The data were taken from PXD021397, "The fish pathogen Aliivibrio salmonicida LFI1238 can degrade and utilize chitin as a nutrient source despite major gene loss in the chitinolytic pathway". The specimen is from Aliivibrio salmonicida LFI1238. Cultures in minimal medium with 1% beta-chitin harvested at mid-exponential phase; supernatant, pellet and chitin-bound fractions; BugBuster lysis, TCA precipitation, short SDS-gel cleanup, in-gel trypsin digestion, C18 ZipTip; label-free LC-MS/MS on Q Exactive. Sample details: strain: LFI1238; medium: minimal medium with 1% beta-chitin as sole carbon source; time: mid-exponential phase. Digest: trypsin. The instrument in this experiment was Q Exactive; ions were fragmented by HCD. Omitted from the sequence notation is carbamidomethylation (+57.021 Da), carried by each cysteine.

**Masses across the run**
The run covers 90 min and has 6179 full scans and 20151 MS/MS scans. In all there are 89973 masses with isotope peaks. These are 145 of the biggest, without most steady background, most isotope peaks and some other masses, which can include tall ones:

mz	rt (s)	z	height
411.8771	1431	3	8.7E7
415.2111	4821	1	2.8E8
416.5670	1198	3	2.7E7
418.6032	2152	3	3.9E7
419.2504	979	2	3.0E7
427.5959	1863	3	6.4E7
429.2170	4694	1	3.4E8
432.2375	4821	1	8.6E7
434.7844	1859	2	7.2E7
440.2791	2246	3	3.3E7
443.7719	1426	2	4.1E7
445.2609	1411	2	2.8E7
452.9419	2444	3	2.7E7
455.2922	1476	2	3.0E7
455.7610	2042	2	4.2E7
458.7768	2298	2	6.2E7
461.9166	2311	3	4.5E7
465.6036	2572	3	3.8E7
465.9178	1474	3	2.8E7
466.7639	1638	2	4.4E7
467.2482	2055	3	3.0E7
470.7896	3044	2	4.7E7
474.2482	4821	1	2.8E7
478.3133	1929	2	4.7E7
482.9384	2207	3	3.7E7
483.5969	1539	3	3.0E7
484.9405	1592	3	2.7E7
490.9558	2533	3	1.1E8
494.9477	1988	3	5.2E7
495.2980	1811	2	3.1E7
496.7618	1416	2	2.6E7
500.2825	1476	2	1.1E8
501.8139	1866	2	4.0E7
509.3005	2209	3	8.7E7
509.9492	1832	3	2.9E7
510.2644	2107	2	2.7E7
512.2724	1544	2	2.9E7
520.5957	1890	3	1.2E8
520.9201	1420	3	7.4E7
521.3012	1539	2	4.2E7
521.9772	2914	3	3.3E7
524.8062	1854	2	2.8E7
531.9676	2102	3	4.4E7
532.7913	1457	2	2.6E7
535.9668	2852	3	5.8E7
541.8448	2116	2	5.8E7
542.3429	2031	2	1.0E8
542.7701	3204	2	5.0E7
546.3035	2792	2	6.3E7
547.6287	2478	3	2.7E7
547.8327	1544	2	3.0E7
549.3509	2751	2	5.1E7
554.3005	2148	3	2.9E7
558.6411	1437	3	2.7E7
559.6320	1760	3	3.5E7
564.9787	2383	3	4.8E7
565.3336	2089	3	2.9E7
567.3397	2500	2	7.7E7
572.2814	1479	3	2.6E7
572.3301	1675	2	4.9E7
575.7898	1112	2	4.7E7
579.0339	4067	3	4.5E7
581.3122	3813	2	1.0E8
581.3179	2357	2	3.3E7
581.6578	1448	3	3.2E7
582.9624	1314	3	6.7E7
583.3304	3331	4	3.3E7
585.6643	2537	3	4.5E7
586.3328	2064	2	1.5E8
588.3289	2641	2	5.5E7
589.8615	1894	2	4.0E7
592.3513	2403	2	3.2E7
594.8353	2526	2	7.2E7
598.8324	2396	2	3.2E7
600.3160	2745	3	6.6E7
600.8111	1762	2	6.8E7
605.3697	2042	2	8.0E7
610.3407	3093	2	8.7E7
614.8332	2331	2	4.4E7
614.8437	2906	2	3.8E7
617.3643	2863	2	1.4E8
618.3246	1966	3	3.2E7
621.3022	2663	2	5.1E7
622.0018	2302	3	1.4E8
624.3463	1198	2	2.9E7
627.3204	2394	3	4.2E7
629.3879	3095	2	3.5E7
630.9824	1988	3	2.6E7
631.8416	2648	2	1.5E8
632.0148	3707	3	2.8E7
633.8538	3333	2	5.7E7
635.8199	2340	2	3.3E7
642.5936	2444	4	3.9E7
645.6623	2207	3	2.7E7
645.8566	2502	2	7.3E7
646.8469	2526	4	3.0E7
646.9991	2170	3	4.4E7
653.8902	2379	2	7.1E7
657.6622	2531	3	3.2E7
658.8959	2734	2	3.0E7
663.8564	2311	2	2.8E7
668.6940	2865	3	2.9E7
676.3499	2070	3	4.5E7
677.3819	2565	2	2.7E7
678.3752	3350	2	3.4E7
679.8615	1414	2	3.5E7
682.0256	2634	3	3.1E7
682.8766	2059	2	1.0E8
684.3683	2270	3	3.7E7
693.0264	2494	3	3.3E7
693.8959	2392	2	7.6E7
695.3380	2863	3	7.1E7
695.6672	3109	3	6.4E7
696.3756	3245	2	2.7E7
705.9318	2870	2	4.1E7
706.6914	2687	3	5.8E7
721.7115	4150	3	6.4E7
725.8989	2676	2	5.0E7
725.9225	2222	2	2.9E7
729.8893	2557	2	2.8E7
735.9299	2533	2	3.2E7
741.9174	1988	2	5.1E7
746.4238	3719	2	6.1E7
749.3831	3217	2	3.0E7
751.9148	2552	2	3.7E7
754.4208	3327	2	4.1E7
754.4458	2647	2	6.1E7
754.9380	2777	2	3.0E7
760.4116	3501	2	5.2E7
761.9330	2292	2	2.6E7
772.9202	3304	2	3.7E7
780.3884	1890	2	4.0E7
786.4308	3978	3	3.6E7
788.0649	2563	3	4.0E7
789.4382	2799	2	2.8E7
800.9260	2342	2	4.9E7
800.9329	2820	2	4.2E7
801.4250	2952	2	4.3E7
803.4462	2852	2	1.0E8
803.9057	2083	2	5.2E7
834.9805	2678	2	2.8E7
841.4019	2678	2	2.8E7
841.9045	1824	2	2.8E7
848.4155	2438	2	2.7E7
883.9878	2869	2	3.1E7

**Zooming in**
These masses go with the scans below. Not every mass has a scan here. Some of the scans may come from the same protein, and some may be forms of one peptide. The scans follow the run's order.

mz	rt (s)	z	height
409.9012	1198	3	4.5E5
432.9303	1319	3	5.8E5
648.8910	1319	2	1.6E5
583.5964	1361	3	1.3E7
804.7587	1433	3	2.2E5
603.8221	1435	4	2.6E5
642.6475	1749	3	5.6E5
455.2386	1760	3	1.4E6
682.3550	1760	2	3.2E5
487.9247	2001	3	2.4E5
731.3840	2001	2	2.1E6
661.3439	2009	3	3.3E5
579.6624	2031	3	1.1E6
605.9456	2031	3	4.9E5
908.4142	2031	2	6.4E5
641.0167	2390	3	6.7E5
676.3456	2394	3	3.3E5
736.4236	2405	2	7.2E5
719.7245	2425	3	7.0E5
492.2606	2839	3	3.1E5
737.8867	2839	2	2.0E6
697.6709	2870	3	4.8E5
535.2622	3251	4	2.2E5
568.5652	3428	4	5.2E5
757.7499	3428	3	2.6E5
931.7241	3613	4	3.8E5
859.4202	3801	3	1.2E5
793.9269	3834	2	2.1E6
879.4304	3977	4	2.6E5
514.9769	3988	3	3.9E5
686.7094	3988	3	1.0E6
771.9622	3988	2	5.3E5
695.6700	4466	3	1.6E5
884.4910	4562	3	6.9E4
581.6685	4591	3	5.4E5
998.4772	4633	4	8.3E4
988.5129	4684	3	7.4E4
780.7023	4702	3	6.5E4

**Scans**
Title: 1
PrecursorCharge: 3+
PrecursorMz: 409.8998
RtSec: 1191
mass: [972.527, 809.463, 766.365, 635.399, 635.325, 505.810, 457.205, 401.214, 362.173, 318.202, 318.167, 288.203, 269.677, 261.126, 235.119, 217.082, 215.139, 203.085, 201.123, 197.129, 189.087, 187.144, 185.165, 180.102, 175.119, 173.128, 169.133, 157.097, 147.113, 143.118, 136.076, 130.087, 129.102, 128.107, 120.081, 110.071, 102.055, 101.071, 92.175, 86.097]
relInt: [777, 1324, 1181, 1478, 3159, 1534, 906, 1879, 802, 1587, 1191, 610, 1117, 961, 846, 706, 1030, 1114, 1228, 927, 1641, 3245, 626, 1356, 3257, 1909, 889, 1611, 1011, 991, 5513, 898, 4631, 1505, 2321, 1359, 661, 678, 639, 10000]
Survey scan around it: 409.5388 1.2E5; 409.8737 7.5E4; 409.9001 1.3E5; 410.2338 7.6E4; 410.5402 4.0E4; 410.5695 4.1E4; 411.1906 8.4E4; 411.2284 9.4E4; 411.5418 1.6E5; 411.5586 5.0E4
Best candidate: VGVYSSPHLIR
Probability correct: 99%
Peak labels: 86.097 immonium L/I, 110.071 immonium H, 129.102 a2, 136.076 immonium Y, 157.097 b2, 175.119 y1, 235.119 int(PH), 269.677 y4^2, 288.203 y2, 318.202 y5^2, 401.214 b4-18, 635.399 y5, 809.463 y7, 972.527 y8

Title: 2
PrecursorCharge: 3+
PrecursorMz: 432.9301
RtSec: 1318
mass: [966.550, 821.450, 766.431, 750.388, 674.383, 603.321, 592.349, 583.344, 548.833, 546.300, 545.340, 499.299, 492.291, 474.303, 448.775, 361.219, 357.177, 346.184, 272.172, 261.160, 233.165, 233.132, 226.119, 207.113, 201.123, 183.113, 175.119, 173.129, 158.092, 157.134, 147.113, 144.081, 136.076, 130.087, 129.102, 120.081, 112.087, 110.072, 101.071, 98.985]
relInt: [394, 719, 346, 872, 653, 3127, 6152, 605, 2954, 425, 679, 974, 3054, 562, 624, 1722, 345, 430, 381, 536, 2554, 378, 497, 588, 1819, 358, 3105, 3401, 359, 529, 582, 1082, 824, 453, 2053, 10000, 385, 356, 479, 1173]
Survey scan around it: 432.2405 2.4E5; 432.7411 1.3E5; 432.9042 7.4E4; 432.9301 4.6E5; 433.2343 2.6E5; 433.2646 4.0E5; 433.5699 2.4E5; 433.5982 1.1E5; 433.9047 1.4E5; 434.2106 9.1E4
Best candidate: ISLSLQRPGVAR
Probability correct: 99%
Peak labels: 101.071 immonium Q, 112.087 immonium R-17, 158.092 y1-17, 173.129 a2, 175.119 y1, 183.113 b2-18, 201.123 b2, 448.775 y8^2, 492.291 y9^2, 499.299 y5, 548.833 y10^2, 583.344 y11-18^2, 592.349 y11^2, 766.431 y7-17, 966.550 y9-17
Probably co-isolated: LFGSIGNR (2+, m/z 432.24): 261.160 b2, 346.184 y3, 546.300 y5, 603.321 y6, 750.388 y7

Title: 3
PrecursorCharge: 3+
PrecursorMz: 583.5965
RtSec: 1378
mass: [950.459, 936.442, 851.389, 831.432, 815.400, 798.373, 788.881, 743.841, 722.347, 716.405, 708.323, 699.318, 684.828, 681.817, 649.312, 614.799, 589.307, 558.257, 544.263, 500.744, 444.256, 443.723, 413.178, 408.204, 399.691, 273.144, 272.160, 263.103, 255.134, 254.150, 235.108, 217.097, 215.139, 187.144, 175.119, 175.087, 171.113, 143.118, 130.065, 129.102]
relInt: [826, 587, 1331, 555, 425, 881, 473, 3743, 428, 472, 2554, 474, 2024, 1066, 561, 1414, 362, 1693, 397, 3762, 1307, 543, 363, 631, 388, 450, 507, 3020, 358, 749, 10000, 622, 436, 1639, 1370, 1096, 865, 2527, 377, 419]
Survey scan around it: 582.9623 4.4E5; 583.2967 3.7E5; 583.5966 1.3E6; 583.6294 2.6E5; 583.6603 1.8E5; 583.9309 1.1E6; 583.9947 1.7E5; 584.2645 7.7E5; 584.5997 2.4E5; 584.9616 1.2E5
Best candidate: no reliable match
Seems to contain ions of: GITISTSHVEYDTPAR (3+, m/z 582.96): 171.113 b2, 175.119 y1, 272.160 b3, 444.256 y4, 722.347 y6, 851.389 y7, 950.459 y8

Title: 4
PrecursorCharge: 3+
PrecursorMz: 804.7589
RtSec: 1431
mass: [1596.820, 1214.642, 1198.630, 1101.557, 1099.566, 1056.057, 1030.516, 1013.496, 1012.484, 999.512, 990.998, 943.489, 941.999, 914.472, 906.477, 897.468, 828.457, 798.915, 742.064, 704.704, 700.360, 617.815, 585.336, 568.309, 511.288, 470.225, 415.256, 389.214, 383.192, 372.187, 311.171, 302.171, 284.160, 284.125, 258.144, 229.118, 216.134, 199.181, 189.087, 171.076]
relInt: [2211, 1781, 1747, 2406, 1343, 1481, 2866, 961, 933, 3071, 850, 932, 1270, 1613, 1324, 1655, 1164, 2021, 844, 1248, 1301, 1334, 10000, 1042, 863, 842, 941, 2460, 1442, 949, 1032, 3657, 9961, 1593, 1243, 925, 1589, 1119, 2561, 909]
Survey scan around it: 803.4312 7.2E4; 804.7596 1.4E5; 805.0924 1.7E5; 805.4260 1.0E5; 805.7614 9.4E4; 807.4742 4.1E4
Best candidate: STIIDASKPDAVIASDKDPVNQK
Probability correct: 99%
Peak labels: 171.076 b2-18, 189.087 b2, 216.134 int(SK), 229.118 int(ID), 258.144 y2-17, 284.125 int(PDA), 284.160 b3-18, 302.171 b3, 311.171 int(PVN), 372.187 y3-17, 383.192 int(PDAV), 389.214 y3, 415.256 b4, 568.309 y5-17, 585.336 y5, 700.360 y6, 742.064 y21^3, 798.915 y15^2, 828.457 y7, 897.468 y17-18^2, 906.477 y17^2, 914.472 b18^2, 941.999 y18^2, 943.489 y8, 990.998 y19-17^2, 999.512 y19^2, 1013.496 y9-17, 1030.516 y9, 1056.057 y20^2, 1099.566 b11, 1101.557 y10, 1198.630 b12, 1214.642 y11, 1596.820 y15

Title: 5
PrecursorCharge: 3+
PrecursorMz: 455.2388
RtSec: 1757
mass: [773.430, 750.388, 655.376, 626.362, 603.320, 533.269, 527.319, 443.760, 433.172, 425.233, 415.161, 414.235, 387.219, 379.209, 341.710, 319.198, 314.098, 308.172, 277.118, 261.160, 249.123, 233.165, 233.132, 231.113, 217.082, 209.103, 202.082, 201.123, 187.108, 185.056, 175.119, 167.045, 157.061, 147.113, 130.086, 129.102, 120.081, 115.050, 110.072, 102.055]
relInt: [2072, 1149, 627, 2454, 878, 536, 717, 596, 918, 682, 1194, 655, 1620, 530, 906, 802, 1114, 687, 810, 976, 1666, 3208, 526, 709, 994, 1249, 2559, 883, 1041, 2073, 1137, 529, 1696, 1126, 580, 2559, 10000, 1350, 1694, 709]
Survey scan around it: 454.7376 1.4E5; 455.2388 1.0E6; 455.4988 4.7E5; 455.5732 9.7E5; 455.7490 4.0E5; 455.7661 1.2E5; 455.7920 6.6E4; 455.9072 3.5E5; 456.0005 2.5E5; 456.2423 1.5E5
Best candidate: SNEFLFGIHATK
Probability correct: 99%
Peak labels: 102.055 immonium E, 110.072 immonium H, 120.081 immonium F, 129.102 y1-18, 130.086 y1-17, 147.113 y1, 185.056 b2-17, 202.082 b2, 209.103 int(HA), 233.165 int(FL-28), 249.123 int(EF-28), 261.160 int(FL), 277.118 int(EF), 308.172 int(GIH), 314.098 b3-17, 319.198 y3, 379.209 int(GIHA), 387.219 y7^2, 443.760 y8^2, 626.362 y6, 773.430 y7
Probably co-isolated: KADVLAGVTDVFNGKER (4+, m/z 455.50): 175.119 y1, 414.235 b4, 527.319 b5, 603.320 y5, 655.376 b7, 750.388 y6

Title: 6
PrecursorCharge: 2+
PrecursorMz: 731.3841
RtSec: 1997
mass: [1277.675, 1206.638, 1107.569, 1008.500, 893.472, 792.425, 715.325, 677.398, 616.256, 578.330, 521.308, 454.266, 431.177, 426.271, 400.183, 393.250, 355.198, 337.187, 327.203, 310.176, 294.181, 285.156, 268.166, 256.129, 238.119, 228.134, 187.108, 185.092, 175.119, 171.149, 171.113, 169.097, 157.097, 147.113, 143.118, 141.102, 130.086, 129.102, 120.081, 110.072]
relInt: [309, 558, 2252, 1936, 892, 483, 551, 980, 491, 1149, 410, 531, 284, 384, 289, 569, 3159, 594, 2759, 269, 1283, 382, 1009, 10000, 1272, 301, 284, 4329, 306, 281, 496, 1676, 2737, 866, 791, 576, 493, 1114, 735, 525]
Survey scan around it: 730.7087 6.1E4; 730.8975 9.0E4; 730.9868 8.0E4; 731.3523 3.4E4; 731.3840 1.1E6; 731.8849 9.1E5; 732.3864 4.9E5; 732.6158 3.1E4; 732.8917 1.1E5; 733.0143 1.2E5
Best candidate: SPAVVDTDVGGAVFK
Probability correct: 99%
Peak labels: 120.081 immonium F, 129.102 y1-18, 130.086 y1-17, 141.102 int(PA-28), 143.118 int(AV-28), 147.113 y1, 157.097 a2, 169.097 int(PA), 171.113 int(AV), 185.092 b2, 228.134 a3, 238.119 b3-18, 256.129 b3, 268.166 int(PAV), 285.156 int(VGGA), 294.181 y2, 327.203 a4, 337.187 b4-18, 355.198 b4, 393.250 y3, 426.271 a5, 431.177 int(VDTD), 454.266 b5, 521.308 y5, 578.330 y6, 677.398 y7, 792.425 y8, 893.472 y9, 1008.500 y10, 1107.569 y11, 1206.638 y12, 1277.675 y13

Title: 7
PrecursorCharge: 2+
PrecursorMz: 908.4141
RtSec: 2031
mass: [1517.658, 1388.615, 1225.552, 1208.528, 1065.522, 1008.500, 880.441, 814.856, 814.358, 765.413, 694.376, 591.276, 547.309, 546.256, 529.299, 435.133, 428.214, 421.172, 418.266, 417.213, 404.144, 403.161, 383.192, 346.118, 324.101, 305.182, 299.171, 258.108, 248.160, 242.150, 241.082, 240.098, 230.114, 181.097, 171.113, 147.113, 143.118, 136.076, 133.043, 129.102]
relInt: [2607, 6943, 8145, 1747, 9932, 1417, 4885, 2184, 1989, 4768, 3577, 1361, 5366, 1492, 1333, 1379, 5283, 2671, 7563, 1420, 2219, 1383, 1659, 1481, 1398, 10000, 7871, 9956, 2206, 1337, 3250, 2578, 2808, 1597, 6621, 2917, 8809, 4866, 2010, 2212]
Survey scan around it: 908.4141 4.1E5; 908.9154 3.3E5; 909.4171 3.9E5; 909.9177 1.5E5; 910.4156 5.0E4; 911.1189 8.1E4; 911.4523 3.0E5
Best candidate: GLQEYCGQDAFELGTK
Probability correct: 99%
Peak labels: 129.102 y1-18, 133.043 immonium C(cam), 136.076 immonium Y, 143.118 a2, 147.113 y1, 171.113 b2, 230.114 int(QE-28), 240.098 int(QE-18), 242.150 int(LQ), 248.160 y2, 258.108 int(QE), 299.171 b3, 305.182 y3, 324.101 int(YC), 346.118 int(CGQ), 403.161 int(QEY-18), 418.266 y4, 421.172 int(QEY), 428.214 b4, 529.299 y5-18, 547.309 y5, 591.276 b5, 694.376 y6, 765.413 y7, 814.358 y14-18^2, 814.856 y14-18^2 M+1, 880.441 y8, 1008.500 y9, 1065.522 y10, 1208.528 y11-17, 1225.552 y11, 1388.615 y12, 1517.658 y13

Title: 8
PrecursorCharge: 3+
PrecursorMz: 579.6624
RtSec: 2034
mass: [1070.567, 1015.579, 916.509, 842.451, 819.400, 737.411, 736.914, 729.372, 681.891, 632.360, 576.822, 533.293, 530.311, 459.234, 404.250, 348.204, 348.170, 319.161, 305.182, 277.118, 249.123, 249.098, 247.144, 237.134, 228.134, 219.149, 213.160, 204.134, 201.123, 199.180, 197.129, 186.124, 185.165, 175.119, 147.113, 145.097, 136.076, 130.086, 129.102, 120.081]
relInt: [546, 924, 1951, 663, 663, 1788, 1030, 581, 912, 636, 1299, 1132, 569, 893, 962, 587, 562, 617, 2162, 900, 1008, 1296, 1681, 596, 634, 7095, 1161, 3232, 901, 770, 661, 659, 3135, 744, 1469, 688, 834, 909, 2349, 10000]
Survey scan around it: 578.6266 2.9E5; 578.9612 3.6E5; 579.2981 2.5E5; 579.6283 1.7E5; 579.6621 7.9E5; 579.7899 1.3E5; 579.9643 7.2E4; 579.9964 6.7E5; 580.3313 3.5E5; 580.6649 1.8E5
Best candidate: FVQPIHVGNLVEVTGK
Probability correct: 99%
Peak labels: 120.081 immonium F, 129.102 y1-18, 130.086 y1-17, 147.113 y1, 185.165 int(LV-28), 186.124 y2-18, 201.123 int(VT), 204.134 y2, 213.160 int(LV), 219.149 a2, 228.134 int(VQ), 237.134 int(HV), 247.144 b2, 305.182 y3, 348.204 int(PIH), 404.250 y4, 533.293 y5, 576.822 y11^2, 632.360 y6, 681.891 y13^2, 736.914 y14-18^2, 737.411 y14-17^2, 916.509 y9, 1015.579 y10

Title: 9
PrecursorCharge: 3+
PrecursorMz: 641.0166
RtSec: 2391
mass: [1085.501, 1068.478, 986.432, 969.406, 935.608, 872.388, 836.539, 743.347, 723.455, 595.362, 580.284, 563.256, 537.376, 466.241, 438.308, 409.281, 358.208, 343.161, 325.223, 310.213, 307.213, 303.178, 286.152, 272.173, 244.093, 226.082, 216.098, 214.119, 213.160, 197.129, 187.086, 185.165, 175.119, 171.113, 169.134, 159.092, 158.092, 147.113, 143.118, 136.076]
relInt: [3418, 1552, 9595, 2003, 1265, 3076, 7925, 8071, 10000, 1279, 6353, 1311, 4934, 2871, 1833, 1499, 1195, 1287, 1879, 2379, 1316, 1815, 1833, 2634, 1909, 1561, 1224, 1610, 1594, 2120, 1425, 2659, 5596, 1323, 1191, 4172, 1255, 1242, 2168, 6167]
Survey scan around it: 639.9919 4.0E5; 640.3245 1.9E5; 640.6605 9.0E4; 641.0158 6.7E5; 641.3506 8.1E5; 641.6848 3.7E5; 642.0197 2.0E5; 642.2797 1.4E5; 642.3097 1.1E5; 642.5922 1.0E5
Best candidate: KPVLVWIVNEYNYQR
Probability correct: 99%
Peak labels: 136.076 immonium Y, 158.092 y1-17, 159.092 immonium W, 169.134 int(PV-28), 175.119 y1, 185.165 int(VL-28), 197.129 int(PV), 213.160 int(VL), 214.119 int(VN), 216.098 int(NE-28), 226.082 int(NE-18), 244.093 int(NE), 286.152 y2-17, 303.178 y2, 307.213 b3-18, 310.213 int(PVL), 325.223 b3, 343.161 int(VNE), 409.281 int(PVLV), 438.308 b4, 466.241 y3, 537.376 b5, 563.256 y4-17, 580.284 y4, 595.362 int(PVLVW), 723.455 b6, 743.347 y5, 836.539 b7, 872.388 y6, 935.608 b8, 969.406 y7-17, 986.432 y7, 1068.478 y8-17, 1085.501 y8

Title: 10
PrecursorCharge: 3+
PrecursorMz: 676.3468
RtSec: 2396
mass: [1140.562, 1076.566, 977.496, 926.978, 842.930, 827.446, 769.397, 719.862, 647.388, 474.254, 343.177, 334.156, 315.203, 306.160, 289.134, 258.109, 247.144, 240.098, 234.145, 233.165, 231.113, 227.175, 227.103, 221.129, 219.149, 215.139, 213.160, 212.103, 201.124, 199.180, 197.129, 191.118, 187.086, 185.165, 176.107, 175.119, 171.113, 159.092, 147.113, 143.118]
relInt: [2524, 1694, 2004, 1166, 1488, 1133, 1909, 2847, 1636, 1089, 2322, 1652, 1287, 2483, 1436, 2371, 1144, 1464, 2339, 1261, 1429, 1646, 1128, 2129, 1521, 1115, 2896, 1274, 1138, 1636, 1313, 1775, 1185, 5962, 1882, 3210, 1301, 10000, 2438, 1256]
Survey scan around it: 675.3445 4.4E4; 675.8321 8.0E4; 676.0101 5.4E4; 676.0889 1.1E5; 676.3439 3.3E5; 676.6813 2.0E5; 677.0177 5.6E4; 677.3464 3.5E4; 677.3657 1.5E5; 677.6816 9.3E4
Best candidate: GVWFVGTAGEATKDVFQSK
Probability correct: 90%
Peak labels: 147.113 y1, 159.092 immonium W, 234.145 y2, 240.098 int(AGE-18), 258.109 int(AGE), 343.177 b3, 719.862 y14^2, 769.397 y15^2, 842.930 y16^2

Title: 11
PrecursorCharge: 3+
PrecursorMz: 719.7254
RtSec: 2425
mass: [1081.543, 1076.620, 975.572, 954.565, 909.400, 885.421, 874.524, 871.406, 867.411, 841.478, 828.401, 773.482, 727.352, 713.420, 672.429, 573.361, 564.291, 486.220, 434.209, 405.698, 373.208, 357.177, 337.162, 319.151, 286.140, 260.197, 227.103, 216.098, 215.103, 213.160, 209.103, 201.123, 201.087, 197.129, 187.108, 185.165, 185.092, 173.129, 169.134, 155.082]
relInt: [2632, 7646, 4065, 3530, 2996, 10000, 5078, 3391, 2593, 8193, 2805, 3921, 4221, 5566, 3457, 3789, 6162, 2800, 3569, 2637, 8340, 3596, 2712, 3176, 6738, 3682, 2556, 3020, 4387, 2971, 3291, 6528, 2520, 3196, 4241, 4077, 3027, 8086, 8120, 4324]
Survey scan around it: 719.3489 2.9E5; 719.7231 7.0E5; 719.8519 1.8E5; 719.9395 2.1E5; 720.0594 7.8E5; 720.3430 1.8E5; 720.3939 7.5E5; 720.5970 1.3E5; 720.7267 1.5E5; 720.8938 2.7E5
Best candidate: HAQLNYTGPVTTTTVAELLK
Probability correct: 99%
Peak labels: 155.082 int(GP), 169.134 int(PV-28), 173.129 int(VT-28), 197.129 int(PV), 201.087 int(AE), 201.123 int(VT), 209.103 b2, 260.197 y2, 319.151 b3-18, 337.162 b3, 373.208 int(TTVA), 405.698 b7-18^2, 434.209 b8-18^2, 564.291 b5, 573.361 y5, 672.429 y6, 727.352 b6, 773.482 y7, 828.401 b7, 867.411 b8-18, 874.524 y8, 885.421 b8, 975.572 y9, 1076.620 y10, 1081.543 b10
Probably co-isolated: DVAAELGAPEQLVK (2+, m/z 720.39): 215.103 b2, 286.140 b3, 357.177 b4, 486.220 b5, 713.420 y6, 841.478 y8, 954.565 y9

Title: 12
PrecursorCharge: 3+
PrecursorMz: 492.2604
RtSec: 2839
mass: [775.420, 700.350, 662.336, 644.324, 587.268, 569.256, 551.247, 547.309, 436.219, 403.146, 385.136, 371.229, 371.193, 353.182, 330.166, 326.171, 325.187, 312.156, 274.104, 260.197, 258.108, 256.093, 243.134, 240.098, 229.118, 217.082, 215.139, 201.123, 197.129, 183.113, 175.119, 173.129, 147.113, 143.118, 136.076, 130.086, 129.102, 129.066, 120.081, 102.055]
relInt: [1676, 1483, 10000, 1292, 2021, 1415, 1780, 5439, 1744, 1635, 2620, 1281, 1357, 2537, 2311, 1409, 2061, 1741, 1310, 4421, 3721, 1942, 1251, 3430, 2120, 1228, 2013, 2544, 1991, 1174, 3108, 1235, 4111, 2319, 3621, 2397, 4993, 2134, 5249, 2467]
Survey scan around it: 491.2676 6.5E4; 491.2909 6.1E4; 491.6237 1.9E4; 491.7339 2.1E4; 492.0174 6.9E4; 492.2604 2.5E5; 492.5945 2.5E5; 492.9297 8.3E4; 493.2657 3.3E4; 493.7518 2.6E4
Best candidate: EQITDLLDGTELK
Probability correct: 99%
Peak labels: 102.055 a1, 129.102 y1-18, 130.086 y1-17, 147.113 y1, 197.129 int(IT-18), 201.123 int(DL-28), 215.139 int(IT), 217.082 int(TD), 229.118 int(DL), 240.098 b2-18, 243.134 int(EL), 256.093 int(DGT-18), 258.108 b2, 260.197 y2, 274.104 int(DGT), 312.156 int(ITD-18), 330.166 int(ITD), 353.182 b3-18, 371.193 b3, 371.229 y3-18, 403.146 int(DGTE), 547.309 y5, 569.256 b5-18, 587.268 b5, 644.324 y6-18, 662.336 y6, 700.350 b6, 775.420 y7

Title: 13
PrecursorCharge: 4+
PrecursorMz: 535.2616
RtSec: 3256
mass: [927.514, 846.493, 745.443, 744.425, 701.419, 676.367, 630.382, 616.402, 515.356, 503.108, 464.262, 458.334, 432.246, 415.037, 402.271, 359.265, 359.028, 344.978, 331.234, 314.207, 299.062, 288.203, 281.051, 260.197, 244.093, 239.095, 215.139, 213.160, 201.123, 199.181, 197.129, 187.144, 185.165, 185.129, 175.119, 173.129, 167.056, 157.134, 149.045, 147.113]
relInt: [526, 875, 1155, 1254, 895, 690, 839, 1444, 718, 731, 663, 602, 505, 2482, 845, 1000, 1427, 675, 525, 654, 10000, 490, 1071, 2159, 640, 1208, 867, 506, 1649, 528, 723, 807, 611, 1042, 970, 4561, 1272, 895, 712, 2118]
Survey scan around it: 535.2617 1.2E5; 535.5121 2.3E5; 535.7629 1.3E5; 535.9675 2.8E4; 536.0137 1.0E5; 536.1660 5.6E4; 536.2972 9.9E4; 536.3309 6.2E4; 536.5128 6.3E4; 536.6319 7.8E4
Best candidate: no reliable match

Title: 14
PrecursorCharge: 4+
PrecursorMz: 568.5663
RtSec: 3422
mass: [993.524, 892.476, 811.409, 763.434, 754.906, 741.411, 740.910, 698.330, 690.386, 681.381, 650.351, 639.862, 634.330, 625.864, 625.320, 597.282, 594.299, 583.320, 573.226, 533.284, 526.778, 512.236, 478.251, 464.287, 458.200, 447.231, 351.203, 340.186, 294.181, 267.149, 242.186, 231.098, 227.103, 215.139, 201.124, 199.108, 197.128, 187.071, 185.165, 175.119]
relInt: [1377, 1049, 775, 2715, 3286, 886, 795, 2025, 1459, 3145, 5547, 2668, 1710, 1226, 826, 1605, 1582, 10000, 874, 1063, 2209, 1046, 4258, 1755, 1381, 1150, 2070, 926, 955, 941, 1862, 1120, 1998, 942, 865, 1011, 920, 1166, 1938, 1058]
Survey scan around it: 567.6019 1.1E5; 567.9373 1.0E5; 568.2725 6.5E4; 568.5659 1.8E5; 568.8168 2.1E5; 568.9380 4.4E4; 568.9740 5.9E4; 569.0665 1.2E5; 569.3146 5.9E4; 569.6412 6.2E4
Best candidate: GREDDRLLPIITELGELGFK
Probability correct: 99%
Peak labels: 187.071 int(GE), 197.128 int(IT-18), 215.139 int(IT), 231.098 int(TE), 294.181 y2, 351.203 y3, 458.200 b4, 464.287 y4, 478.251 b8^2, 526.778 b9^2, 573.226 b5, 583.320 b10^2, 639.862 b11^2, 650.351 y6, 681.381 b12-18^2, 690.386 b12^2, 754.906 b13^2, 763.434 y7, 892.476 y8, 993.524 y9

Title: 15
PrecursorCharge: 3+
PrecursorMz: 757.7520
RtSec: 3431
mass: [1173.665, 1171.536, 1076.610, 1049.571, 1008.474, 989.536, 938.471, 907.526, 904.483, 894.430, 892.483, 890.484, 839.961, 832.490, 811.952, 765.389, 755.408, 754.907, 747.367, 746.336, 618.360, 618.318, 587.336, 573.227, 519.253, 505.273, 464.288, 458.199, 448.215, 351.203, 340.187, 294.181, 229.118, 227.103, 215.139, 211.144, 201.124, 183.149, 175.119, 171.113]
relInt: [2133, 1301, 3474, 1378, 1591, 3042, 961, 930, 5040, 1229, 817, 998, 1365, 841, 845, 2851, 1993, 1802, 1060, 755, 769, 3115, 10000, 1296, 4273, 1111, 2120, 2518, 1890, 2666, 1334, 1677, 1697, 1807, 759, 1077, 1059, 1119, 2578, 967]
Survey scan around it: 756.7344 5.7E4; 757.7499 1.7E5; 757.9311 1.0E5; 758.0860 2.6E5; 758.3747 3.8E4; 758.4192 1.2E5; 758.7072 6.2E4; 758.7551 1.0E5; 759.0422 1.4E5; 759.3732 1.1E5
The same neutral mass as scan 14, in a different charge state and at about the same time. Shared peaks include that scan's b4, b5, b13^2, y2, y3, y4 and y8.
Best candidate: GREDDRLLPIITELGELGFK
Probability correct: 90%
Peak labels: 294.181 y2, 351.203 y3, 458.199 b4, 464.288 y4, 573.227 b5, 754.907 b13^2, 755.408 b13^2 M+1, 839.961 b15^2, 892.483 y8, 904.483 b16^2, 907.526 y16^2, 938.471 b8-17, 989.536 b18^2
Probably co-isolated: IDLPPFTLIGATTR (2+, m/z 757.93): 175.119 y1, 229.118 b2, 505.273 y5, 618.360 y6, 832.490 y8, 1076.610 y10, 1173.665 y11

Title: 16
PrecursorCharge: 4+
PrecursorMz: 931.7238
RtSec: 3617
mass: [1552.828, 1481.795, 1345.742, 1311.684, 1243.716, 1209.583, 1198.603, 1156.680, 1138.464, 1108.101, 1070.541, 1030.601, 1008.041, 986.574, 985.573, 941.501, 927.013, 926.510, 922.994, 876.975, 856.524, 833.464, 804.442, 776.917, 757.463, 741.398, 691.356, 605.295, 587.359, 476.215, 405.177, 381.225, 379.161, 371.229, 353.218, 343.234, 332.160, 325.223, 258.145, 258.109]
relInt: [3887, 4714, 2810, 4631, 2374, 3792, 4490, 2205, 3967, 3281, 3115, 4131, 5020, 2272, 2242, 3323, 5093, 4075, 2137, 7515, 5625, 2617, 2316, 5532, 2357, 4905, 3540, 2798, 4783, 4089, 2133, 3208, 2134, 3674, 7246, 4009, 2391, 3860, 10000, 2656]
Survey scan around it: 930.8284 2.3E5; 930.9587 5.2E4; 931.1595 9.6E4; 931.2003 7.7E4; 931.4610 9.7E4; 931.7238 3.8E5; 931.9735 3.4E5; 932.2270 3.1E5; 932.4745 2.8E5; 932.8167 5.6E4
Best candidate: not identified

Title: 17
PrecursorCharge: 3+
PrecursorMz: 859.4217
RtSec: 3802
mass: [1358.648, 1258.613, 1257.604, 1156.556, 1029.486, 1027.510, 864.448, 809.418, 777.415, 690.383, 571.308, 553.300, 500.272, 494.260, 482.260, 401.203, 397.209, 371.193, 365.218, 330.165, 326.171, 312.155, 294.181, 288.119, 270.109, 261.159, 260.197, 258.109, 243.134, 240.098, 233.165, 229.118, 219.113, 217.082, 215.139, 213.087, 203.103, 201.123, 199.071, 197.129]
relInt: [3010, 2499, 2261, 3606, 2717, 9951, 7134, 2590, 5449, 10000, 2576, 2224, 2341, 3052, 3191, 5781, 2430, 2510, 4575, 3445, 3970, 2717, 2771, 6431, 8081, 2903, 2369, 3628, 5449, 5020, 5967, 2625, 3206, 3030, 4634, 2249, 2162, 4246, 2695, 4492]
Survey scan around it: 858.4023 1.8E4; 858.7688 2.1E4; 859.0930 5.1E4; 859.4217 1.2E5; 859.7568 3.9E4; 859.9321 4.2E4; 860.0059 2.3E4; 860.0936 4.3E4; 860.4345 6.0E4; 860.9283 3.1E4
Best candidate: ASELVAFIEQETTEYSSPVEAFK via the M+1 peak
Probability correct: 99%
Peak labels: 197.129 int(PV), 199.071 int(SE-18), 201.123 int(VE-28), 203.103 int(TT), 215.139 int(EL-28), 217.082 int(SE), 219.113 int(AF), 229.118 int(VE), 233.165 int(FI-28), 240.098 int(EQ-18), 243.134 int(EL), 258.109 int(EQ), 261.159 int(FI), 270.109 b3-18, 288.119 b3, 294.181 y2, 312.155 int(SEL-18), 326.171 int(PVE), 330.165 int(SEL), 365.218 y3, 371.193 int(IEQ), 397.209 int(PVEA), 401.203 b4, 482.260 b5-18, 494.260 y4, 500.272 b5, 553.300 b6-18, 571.308 b6, 690.383 y6, 777.415 y7, 864.448 y8, 1027.510 y9, 1029.486 y18-18^2, 1156.556 y10, 1257.604 y11, 1258.613 y11 M+1, 1358.648 y12

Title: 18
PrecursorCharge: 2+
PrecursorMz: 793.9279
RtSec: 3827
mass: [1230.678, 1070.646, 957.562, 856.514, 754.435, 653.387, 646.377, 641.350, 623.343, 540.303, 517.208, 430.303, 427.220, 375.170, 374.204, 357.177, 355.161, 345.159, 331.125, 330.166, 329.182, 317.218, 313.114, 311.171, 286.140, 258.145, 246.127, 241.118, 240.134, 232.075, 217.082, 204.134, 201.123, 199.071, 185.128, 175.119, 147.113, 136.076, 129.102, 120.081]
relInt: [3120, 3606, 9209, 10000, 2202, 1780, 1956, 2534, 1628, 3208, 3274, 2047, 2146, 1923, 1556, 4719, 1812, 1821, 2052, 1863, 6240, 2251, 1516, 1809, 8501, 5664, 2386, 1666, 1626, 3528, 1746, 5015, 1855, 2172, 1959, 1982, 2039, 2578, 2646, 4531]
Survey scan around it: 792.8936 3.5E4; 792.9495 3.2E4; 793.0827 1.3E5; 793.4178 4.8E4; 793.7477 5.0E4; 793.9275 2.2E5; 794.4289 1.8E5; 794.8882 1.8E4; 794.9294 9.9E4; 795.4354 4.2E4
Best candidate: unknown

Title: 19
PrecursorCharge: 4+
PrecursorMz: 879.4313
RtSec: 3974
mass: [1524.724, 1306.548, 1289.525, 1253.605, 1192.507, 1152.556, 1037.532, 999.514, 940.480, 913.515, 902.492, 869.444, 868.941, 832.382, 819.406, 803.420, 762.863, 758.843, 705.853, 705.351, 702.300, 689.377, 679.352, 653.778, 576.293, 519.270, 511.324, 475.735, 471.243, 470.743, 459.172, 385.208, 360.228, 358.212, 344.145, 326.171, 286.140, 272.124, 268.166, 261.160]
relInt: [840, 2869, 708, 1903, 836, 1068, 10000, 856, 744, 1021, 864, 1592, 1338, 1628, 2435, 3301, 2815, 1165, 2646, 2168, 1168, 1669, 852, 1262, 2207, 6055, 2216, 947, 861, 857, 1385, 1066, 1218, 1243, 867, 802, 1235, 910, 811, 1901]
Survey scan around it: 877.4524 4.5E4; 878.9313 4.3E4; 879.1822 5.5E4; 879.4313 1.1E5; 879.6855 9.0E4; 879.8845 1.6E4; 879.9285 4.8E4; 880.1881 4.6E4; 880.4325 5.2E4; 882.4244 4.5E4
Best candidate: DLDDIM(ox)DKTENPLFLVLDGVTDPHNLGACLR via the M+2 peak
Probability correct: 99%
Peak labels: 261.160 int(LF), 272.124 int(DGV), 286.140 int(LDG), 344.145 b3, 358.212 int(PLF), 360.228 int(FLV), 385.208 int(VLDG), 459.172 b4, 470.743 y8^2, 471.243 y8^2 M+1, 519.270 y4, 576.293 y5, 653.778 b11^2, 689.377 y6, 702.300 b12^2, 705.351 y13^2, 705.853 y13^2 M+1, 758.843 b13^2, 762.863 y14^2, 803.420 y7, 819.406 y15^2, 832.382 b14^2, 868.941 y16^2, 869.444 y16^2 M+1, 940.480 y8, 1037.532 y9, 1152.556 y10, 1192.507 b10, 1253.605 y11, 1289.525 b11-17, 1306.548 b11, 1524.724 y14

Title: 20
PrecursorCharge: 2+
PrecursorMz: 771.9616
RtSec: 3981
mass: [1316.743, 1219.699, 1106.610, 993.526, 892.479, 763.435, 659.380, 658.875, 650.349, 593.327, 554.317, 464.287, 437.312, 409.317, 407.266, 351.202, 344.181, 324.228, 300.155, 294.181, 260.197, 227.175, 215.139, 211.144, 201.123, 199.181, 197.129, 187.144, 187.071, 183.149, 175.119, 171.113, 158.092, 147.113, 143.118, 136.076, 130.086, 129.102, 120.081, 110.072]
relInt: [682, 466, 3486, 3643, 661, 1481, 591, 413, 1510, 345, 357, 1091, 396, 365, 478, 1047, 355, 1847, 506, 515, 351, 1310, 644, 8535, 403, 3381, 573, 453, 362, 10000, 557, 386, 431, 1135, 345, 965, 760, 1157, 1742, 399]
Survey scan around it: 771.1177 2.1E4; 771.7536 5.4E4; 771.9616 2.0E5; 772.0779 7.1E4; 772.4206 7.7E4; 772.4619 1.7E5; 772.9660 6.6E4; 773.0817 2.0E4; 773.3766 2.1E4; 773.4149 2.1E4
Against scan 15, this peptide measures about 728.33 Da lighter. The peaks in common include that scan's y2, y3, y4 and y8.
Best candidate: LLPIITELGELGFK
Probability correct: 99%
Peak labels: 120.081 immonium F, 129.102 y1-18, 130.086 y1-17, 143.118 int(LG-28), 147.113 y1, 171.113 int(LG), 183.149 int(LP-28), 187.071 int(GE), 187.144 int(IT-28), 197.129 int(IT-18), 199.181 a2, 211.144 int(LP), 215.139 int(IT), 227.175 b2, 294.181 y2, 300.155 int(ELG), 324.228 b3, 344.181 int(ITE), 351.202 y3, 409.317 a4, 437.312 b4, 464.287 y4, 554.317 int(PIITE), 593.327 y5, 650.349 y6, 658.875 y12^2, 659.380 y12^2 M+1, 763.435 y7, 892.479 y8, 993.526 y9, 1106.610 y10, 1219.699 y11, 1316.743 y12

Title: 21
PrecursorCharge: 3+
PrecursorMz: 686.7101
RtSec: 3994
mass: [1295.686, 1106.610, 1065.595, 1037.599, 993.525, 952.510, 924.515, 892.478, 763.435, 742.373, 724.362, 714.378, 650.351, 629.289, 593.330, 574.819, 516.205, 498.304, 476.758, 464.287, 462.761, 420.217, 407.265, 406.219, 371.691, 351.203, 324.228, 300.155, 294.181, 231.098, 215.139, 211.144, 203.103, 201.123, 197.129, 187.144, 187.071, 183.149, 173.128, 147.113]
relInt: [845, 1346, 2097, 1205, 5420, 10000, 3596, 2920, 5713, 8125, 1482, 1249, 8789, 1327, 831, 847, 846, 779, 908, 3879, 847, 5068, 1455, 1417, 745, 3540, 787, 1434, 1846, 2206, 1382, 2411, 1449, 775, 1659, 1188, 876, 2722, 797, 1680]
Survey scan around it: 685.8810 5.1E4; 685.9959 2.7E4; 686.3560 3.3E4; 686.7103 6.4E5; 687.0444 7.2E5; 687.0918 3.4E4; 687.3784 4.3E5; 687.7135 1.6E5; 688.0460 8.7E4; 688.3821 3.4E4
Compared with scan 15, this peptide measures about 213.13 Da lighter. The peaks in common include scan 15's y2, y3, y4 and y8.
Best candidate: EDDRLLPIITELGELGFK
Probability correct: 99%
Peak labels: 147.113 y1, 183.149 int(LP-28), 187.071 int(GE), 187.144 int(IT-28), 197.129 int(IT-18), 203.103 int(TE-28), 211.144 int(LP), 215.139 int(IT), 231.098 int(TE), 294.181 y2, 300.155 int(ELG), 324.228 int(LLP), 351.203 y3, 371.691 b6^2, 420.217 b7^2, 464.287 y4, 476.758 b8^2, 498.304 int(DRLL), 516.205 b4, 574.819 b10-18^2, 593.330 y5, 629.289 b5, 650.351 y6, 714.378 a6, 724.362 b6-18, 742.373 b6, 763.435 y7, 892.478 y8, 924.515 a8, 952.510 b8, 993.525 y9, 1037.599 a9, 1065.595 b9, 1106.610 y10, 1295.686 b11

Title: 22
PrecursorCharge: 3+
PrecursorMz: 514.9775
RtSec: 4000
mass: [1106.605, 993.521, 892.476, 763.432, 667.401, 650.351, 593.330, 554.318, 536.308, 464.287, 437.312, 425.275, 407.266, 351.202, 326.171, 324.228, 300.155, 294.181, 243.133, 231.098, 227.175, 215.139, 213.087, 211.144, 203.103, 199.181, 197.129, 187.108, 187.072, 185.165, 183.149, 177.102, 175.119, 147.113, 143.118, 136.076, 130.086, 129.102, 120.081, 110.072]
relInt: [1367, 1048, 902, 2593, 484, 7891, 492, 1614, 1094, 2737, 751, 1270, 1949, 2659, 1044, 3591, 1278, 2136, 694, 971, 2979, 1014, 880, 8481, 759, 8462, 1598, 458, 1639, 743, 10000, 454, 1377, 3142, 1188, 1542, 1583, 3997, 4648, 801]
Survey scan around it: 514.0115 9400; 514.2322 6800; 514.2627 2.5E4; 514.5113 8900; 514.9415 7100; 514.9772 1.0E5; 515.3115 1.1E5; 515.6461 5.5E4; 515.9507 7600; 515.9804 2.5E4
The same neutral mass as scan 20, at another charge and at about the same time. Recurring here: scan 20's y3, y4, y5, y6, y7, y8, y9 and y10.
Best candidate: LLPIITELGELGFK
Probability correct: 99%
Peak labels: 120.081 immonium F, 129.102 y1-18, 130.086 y1-17, 147.113 y1, 183.149 int(LP-28), 187.072 int(GE), 197.129 int(IT-18), 199.181 a2, 203.103 int(TE-28), 211.144 int(LP), 213.087 int(TE-18), 215.139 int(IT), 227.175 b2, 231.098 int(TE), 243.133 int(EL), 294.181 y2, 300.155 int(ELG), 324.228 b3, 351.202 y3, 425.275 int(PIIT), 437.312 b4, 464.287 y4, 554.318 int(PIITE), 593.330 y5, 650.351 y6, 667.401 int(PIITEL), 763.432 y7, 892.476 y8, 993.521 y9, 1106.605 y10

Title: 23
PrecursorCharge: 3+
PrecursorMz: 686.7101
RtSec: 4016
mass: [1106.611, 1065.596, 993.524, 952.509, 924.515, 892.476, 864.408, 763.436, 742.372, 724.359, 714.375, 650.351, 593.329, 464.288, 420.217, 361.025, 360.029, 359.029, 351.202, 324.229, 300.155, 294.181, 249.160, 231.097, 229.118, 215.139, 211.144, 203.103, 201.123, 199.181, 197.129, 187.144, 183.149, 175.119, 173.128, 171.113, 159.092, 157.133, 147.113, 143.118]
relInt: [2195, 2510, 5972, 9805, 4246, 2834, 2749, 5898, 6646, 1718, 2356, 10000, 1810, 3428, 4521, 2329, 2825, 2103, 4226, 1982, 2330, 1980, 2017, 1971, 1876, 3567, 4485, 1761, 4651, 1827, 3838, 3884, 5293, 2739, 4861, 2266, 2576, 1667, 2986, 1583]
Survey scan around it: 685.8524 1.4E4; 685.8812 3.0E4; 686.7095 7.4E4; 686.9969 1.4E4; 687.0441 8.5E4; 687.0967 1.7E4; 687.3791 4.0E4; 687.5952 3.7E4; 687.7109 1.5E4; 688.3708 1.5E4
The same precursor as scan 21 and at about the same time. The peaks in common include that scan's y3, y4, y5, y6, y7, y8, y9 and y10.
Best candidate: EDDRLLPIITELGELGFK
Probability correct: 99%
Peak labels: 143.118 int(LG-28), 147.113 y1, 171.113 int(LG), 183.149 int(LP-28), 187.144 int(IT-28), 197.129 int(IT-18), 203.103 int(TE-28), 211.144 int(LP), 215.139 int(IT), 231.097 int(TE), 294.181 y2, 300.155 int(ELG), 324.229 int(LLP), 351.202 y3, 420.217 b7^2, 464.288 y4, 593.329 y5, 650.351 y6, 714.375 a6, 724.359 b6-18, 742.372 b6, 763.436 y7, 892.476 y8, 924.515 a8, 952.509 b8, 993.524 y9, 1065.596 b9, 1106.611 y10

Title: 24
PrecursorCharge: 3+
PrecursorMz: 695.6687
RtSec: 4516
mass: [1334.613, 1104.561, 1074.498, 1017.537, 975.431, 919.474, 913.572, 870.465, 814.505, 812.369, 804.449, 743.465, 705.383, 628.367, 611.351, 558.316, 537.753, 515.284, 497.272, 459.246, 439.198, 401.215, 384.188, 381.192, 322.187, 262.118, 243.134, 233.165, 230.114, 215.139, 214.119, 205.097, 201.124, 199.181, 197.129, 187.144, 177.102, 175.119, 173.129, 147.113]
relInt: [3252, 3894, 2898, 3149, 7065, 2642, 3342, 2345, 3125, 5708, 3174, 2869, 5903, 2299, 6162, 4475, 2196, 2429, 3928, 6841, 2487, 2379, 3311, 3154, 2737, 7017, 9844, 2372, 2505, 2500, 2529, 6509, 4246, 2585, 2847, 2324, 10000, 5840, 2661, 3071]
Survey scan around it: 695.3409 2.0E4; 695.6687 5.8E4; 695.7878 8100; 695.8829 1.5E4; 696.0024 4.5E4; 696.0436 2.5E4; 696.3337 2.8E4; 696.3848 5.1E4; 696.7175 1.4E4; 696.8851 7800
Best candidate: unknown

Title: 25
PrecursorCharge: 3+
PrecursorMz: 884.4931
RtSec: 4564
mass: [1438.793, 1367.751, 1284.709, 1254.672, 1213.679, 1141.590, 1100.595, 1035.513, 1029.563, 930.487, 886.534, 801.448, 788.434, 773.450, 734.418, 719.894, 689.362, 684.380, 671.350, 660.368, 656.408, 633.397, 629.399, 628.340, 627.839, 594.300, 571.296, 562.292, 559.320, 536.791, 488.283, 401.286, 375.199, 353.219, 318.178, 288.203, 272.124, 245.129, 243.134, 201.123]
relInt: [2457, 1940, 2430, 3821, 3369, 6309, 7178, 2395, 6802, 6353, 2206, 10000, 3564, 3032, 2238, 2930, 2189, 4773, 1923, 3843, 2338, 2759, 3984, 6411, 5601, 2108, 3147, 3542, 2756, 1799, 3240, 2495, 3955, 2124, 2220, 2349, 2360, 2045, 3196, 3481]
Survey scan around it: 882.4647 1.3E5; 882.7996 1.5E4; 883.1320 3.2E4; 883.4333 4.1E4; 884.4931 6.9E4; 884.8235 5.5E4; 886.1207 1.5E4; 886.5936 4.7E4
Best candidate: EVAGLREEVSAILAIAVEGDEVLLR
Probability correct: 90%
Peak labels: 201.123 a2, 288.203 y2, 401.286 y3, 562.292 b11-18^2, 571.296 b11^2, 627.839 b12^2, 628.340 b12^2 M+1, 629.399 y5, 684.380 b13^2, 719.894 b14^2, 801.448 y7, 930.487 y8, 1029.563 y9, 1100.595 y10, 1141.590 b11, 1213.679 y11, 1254.672 b12, 1284.709 y12, 1367.751 b13, 1438.793 b14

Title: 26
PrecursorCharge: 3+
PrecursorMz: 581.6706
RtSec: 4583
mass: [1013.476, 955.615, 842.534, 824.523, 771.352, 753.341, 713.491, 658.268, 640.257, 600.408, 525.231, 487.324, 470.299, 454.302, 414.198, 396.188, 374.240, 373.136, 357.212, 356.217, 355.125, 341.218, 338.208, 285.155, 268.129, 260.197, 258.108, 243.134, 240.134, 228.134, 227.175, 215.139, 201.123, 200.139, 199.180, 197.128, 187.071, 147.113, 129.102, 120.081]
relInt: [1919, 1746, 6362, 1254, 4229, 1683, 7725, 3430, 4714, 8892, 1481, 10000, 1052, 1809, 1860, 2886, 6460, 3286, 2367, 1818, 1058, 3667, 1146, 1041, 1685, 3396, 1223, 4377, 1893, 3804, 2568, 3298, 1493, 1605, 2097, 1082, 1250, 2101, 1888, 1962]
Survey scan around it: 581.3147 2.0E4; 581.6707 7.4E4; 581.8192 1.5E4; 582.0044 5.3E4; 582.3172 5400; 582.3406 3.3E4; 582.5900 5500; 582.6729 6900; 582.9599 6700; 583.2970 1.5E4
Best candidate: no reliable match

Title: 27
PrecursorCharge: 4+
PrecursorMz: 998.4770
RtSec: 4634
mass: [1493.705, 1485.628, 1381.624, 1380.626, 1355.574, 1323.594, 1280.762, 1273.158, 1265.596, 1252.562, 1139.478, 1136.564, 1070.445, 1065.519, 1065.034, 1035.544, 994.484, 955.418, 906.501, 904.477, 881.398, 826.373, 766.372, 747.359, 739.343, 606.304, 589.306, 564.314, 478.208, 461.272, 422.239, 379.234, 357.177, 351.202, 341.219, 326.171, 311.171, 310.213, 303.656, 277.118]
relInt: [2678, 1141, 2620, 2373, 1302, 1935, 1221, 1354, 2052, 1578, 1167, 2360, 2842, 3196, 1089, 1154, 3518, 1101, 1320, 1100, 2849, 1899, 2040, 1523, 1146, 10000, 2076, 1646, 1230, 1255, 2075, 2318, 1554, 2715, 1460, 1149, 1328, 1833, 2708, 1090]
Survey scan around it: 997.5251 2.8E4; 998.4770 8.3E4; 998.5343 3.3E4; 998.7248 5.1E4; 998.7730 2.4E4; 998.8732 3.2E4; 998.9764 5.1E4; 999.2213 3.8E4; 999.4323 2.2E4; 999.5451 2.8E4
Best candidate: no peptide assigned

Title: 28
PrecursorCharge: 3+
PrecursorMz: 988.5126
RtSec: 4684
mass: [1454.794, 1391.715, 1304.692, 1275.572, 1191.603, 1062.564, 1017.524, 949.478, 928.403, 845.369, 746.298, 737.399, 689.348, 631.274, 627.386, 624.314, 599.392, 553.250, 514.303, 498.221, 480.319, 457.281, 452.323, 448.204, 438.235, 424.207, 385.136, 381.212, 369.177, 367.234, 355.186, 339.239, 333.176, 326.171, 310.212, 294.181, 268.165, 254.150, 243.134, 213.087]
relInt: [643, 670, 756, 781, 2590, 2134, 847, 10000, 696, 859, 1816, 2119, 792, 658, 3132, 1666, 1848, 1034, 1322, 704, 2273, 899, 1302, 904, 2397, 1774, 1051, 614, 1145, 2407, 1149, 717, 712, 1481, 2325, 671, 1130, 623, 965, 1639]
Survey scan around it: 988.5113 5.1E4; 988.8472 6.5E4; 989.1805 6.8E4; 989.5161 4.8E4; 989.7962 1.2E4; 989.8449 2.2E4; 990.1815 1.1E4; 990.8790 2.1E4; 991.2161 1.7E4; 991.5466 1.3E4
Best candidate: GLPVLFPVGDFDDVTSIEIPDLWGSFK
Probability correct: 99%
Peak labels: 213.087 int(PD), 243.134 int(IE), 254.150 int(PVG), 268.165 b3, 294.181 y2, 310.212 int(LPV), 326.171 int(IPD), 339.239 a4, 367.234 b4, 369.177 int(PVGD), 381.212 y3, 438.235 y4, 452.323 a5, 457.281 int(PVLF), 480.319 b5, 599.392 a6, 624.314 y5, 627.386 b6, 631.274 int(PVGDFD), 737.399 y6, 949.478 y8, 1062.564 y9, 1191.603 y10, 1304.692 y11, 1391.715 y12

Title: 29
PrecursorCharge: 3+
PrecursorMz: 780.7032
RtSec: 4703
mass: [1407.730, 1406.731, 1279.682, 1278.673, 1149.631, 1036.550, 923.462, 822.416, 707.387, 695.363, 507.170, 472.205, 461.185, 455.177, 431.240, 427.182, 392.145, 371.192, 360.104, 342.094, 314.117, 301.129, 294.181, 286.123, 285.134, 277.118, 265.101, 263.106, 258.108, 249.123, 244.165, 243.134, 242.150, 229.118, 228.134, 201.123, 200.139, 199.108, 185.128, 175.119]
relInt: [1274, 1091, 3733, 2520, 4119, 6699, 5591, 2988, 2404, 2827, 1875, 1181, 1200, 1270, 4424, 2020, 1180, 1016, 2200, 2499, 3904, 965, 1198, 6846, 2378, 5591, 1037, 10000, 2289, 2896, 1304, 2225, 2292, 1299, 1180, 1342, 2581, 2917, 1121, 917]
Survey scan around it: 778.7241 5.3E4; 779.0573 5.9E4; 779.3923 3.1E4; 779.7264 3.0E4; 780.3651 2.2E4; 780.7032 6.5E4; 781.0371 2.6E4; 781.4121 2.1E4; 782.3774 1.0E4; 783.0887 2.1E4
Best candidate: unidentified

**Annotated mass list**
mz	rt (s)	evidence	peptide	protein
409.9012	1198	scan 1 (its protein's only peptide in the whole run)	VGVYSSPHLIR	folC (rests on one peptide)
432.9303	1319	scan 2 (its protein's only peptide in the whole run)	ISLSLQRPGVAR	S1 motif domain-containing protein (B6EMZ9) (rests on one peptide)
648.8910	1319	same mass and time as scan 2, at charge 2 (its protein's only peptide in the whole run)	ISLSLQRPGVAR	S1 motif domain-containing protein (B6EMZ9) (rests on one peptide)
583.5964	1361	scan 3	unknown	-
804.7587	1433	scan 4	STIIDASKPDAVIASDKDPVNQK	Exported protein (B6EJU0)
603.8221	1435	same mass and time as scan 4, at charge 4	STIIDASKPDAVIASDKDPVNQK	Exported protein (B6EJU0)
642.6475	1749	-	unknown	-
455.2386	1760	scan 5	SNEFLFGIHATK	rlmB
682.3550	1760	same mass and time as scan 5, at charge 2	SNEFLFGIHATK	rlmB
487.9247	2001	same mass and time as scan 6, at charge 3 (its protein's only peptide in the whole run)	SPAVVDTDVGGAVFK	Membrane protein (B6ERM0) (rests on one peptide)
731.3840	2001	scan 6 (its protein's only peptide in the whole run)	SPAVVDTDVGGAVFK	Membrane protein (B6ERM0) (rests on one peptide)
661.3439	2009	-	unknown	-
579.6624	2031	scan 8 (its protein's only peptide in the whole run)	FVQPIHVGNLVEVTGK	Thioesterase (B6EKD5) (rests on one peptide)
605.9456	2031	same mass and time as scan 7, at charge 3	GLQEYCGQDAFELGTK	Lipoprotein (B6EKE2)
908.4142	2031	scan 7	GLQEYCGQDAFELGTK	Lipoprotein (B6EKE2)
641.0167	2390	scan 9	KPVLVWIVNEYNYQR	Exported protein (B6EJU0)
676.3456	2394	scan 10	GVWFVGTAGEATKDVFQSK	rlmB
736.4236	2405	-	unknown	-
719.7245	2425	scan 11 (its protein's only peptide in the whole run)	HAQLNYTGPVTTTTVAELLK	Exported protein (B6ES53) (rests on one peptide)
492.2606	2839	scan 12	EQITDLLDGTELK	Lipoprotein (B6EKE2)
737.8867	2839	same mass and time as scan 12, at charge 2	EQITDLLDGTELK	Lipoprotein (B6EKE2)
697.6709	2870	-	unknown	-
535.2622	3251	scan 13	unknown	-
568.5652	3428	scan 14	GREDDRLLPIITELGELGFK	rlmB
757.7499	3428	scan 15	GREDDRLLPIITELGELGFK	rlmB
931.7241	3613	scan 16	unknown	-
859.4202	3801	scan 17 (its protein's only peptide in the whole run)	ASELVAFIEQETTEYSSPVEAFK via the M+1 peak	folC (rests on one peptide)
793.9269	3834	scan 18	unknown	-
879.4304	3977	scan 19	DLDDIM(ox)DKTENPLFLVLDGVTDPHNLGACLR via the M+2 peak	rlmB
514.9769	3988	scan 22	LLPIITELGELGFK	rlmB
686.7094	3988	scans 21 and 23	EDDRLLPIITELGELGFK	rlmB
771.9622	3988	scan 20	LLPIITELGELGFK	rlmB
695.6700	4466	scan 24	unknown	-
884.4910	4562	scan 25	EVAGLREEVSAILAIAVEGDEVLLR	sohB
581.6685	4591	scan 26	unknown	-
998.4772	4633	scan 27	unknown	-
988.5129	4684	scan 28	GLPVLFPVGDFDDVTSIEIPDLWGSFK	Exported protein (B6EJU0)
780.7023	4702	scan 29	unknown	-

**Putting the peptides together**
- Scans 1 and 17: 2 peptides of Dihydrofolate synthase/folylpolyglutamate synthase (folC, B6EIW8). These scans cover residues 78-88 and 372-394 of its 426 residues.
- Scans 4, 9 and 28: 3 peptides of Exported protein (VSAL_I2387, B6EJU0). These scans cover residues 117-131, 154-180 and 363-385 of its 398 residues.
- Scans 5, 10, 14, 15, 19, 20, 21, 22 and 23: 6 peptides of 23S rRNA (guanosine-2'-O-)-methyltransferase RlmB (rlmB, B6EMP7). These scans cover residues 2-13, 31-50, 85-115 and 169-187 of its 247 residues.
- Scans 7 and 12: 2 peptides of Lipoprotein (VSAL_I1341, B6EKE2). These scans cover residues 48-60 and 74-89 of its 119 residues.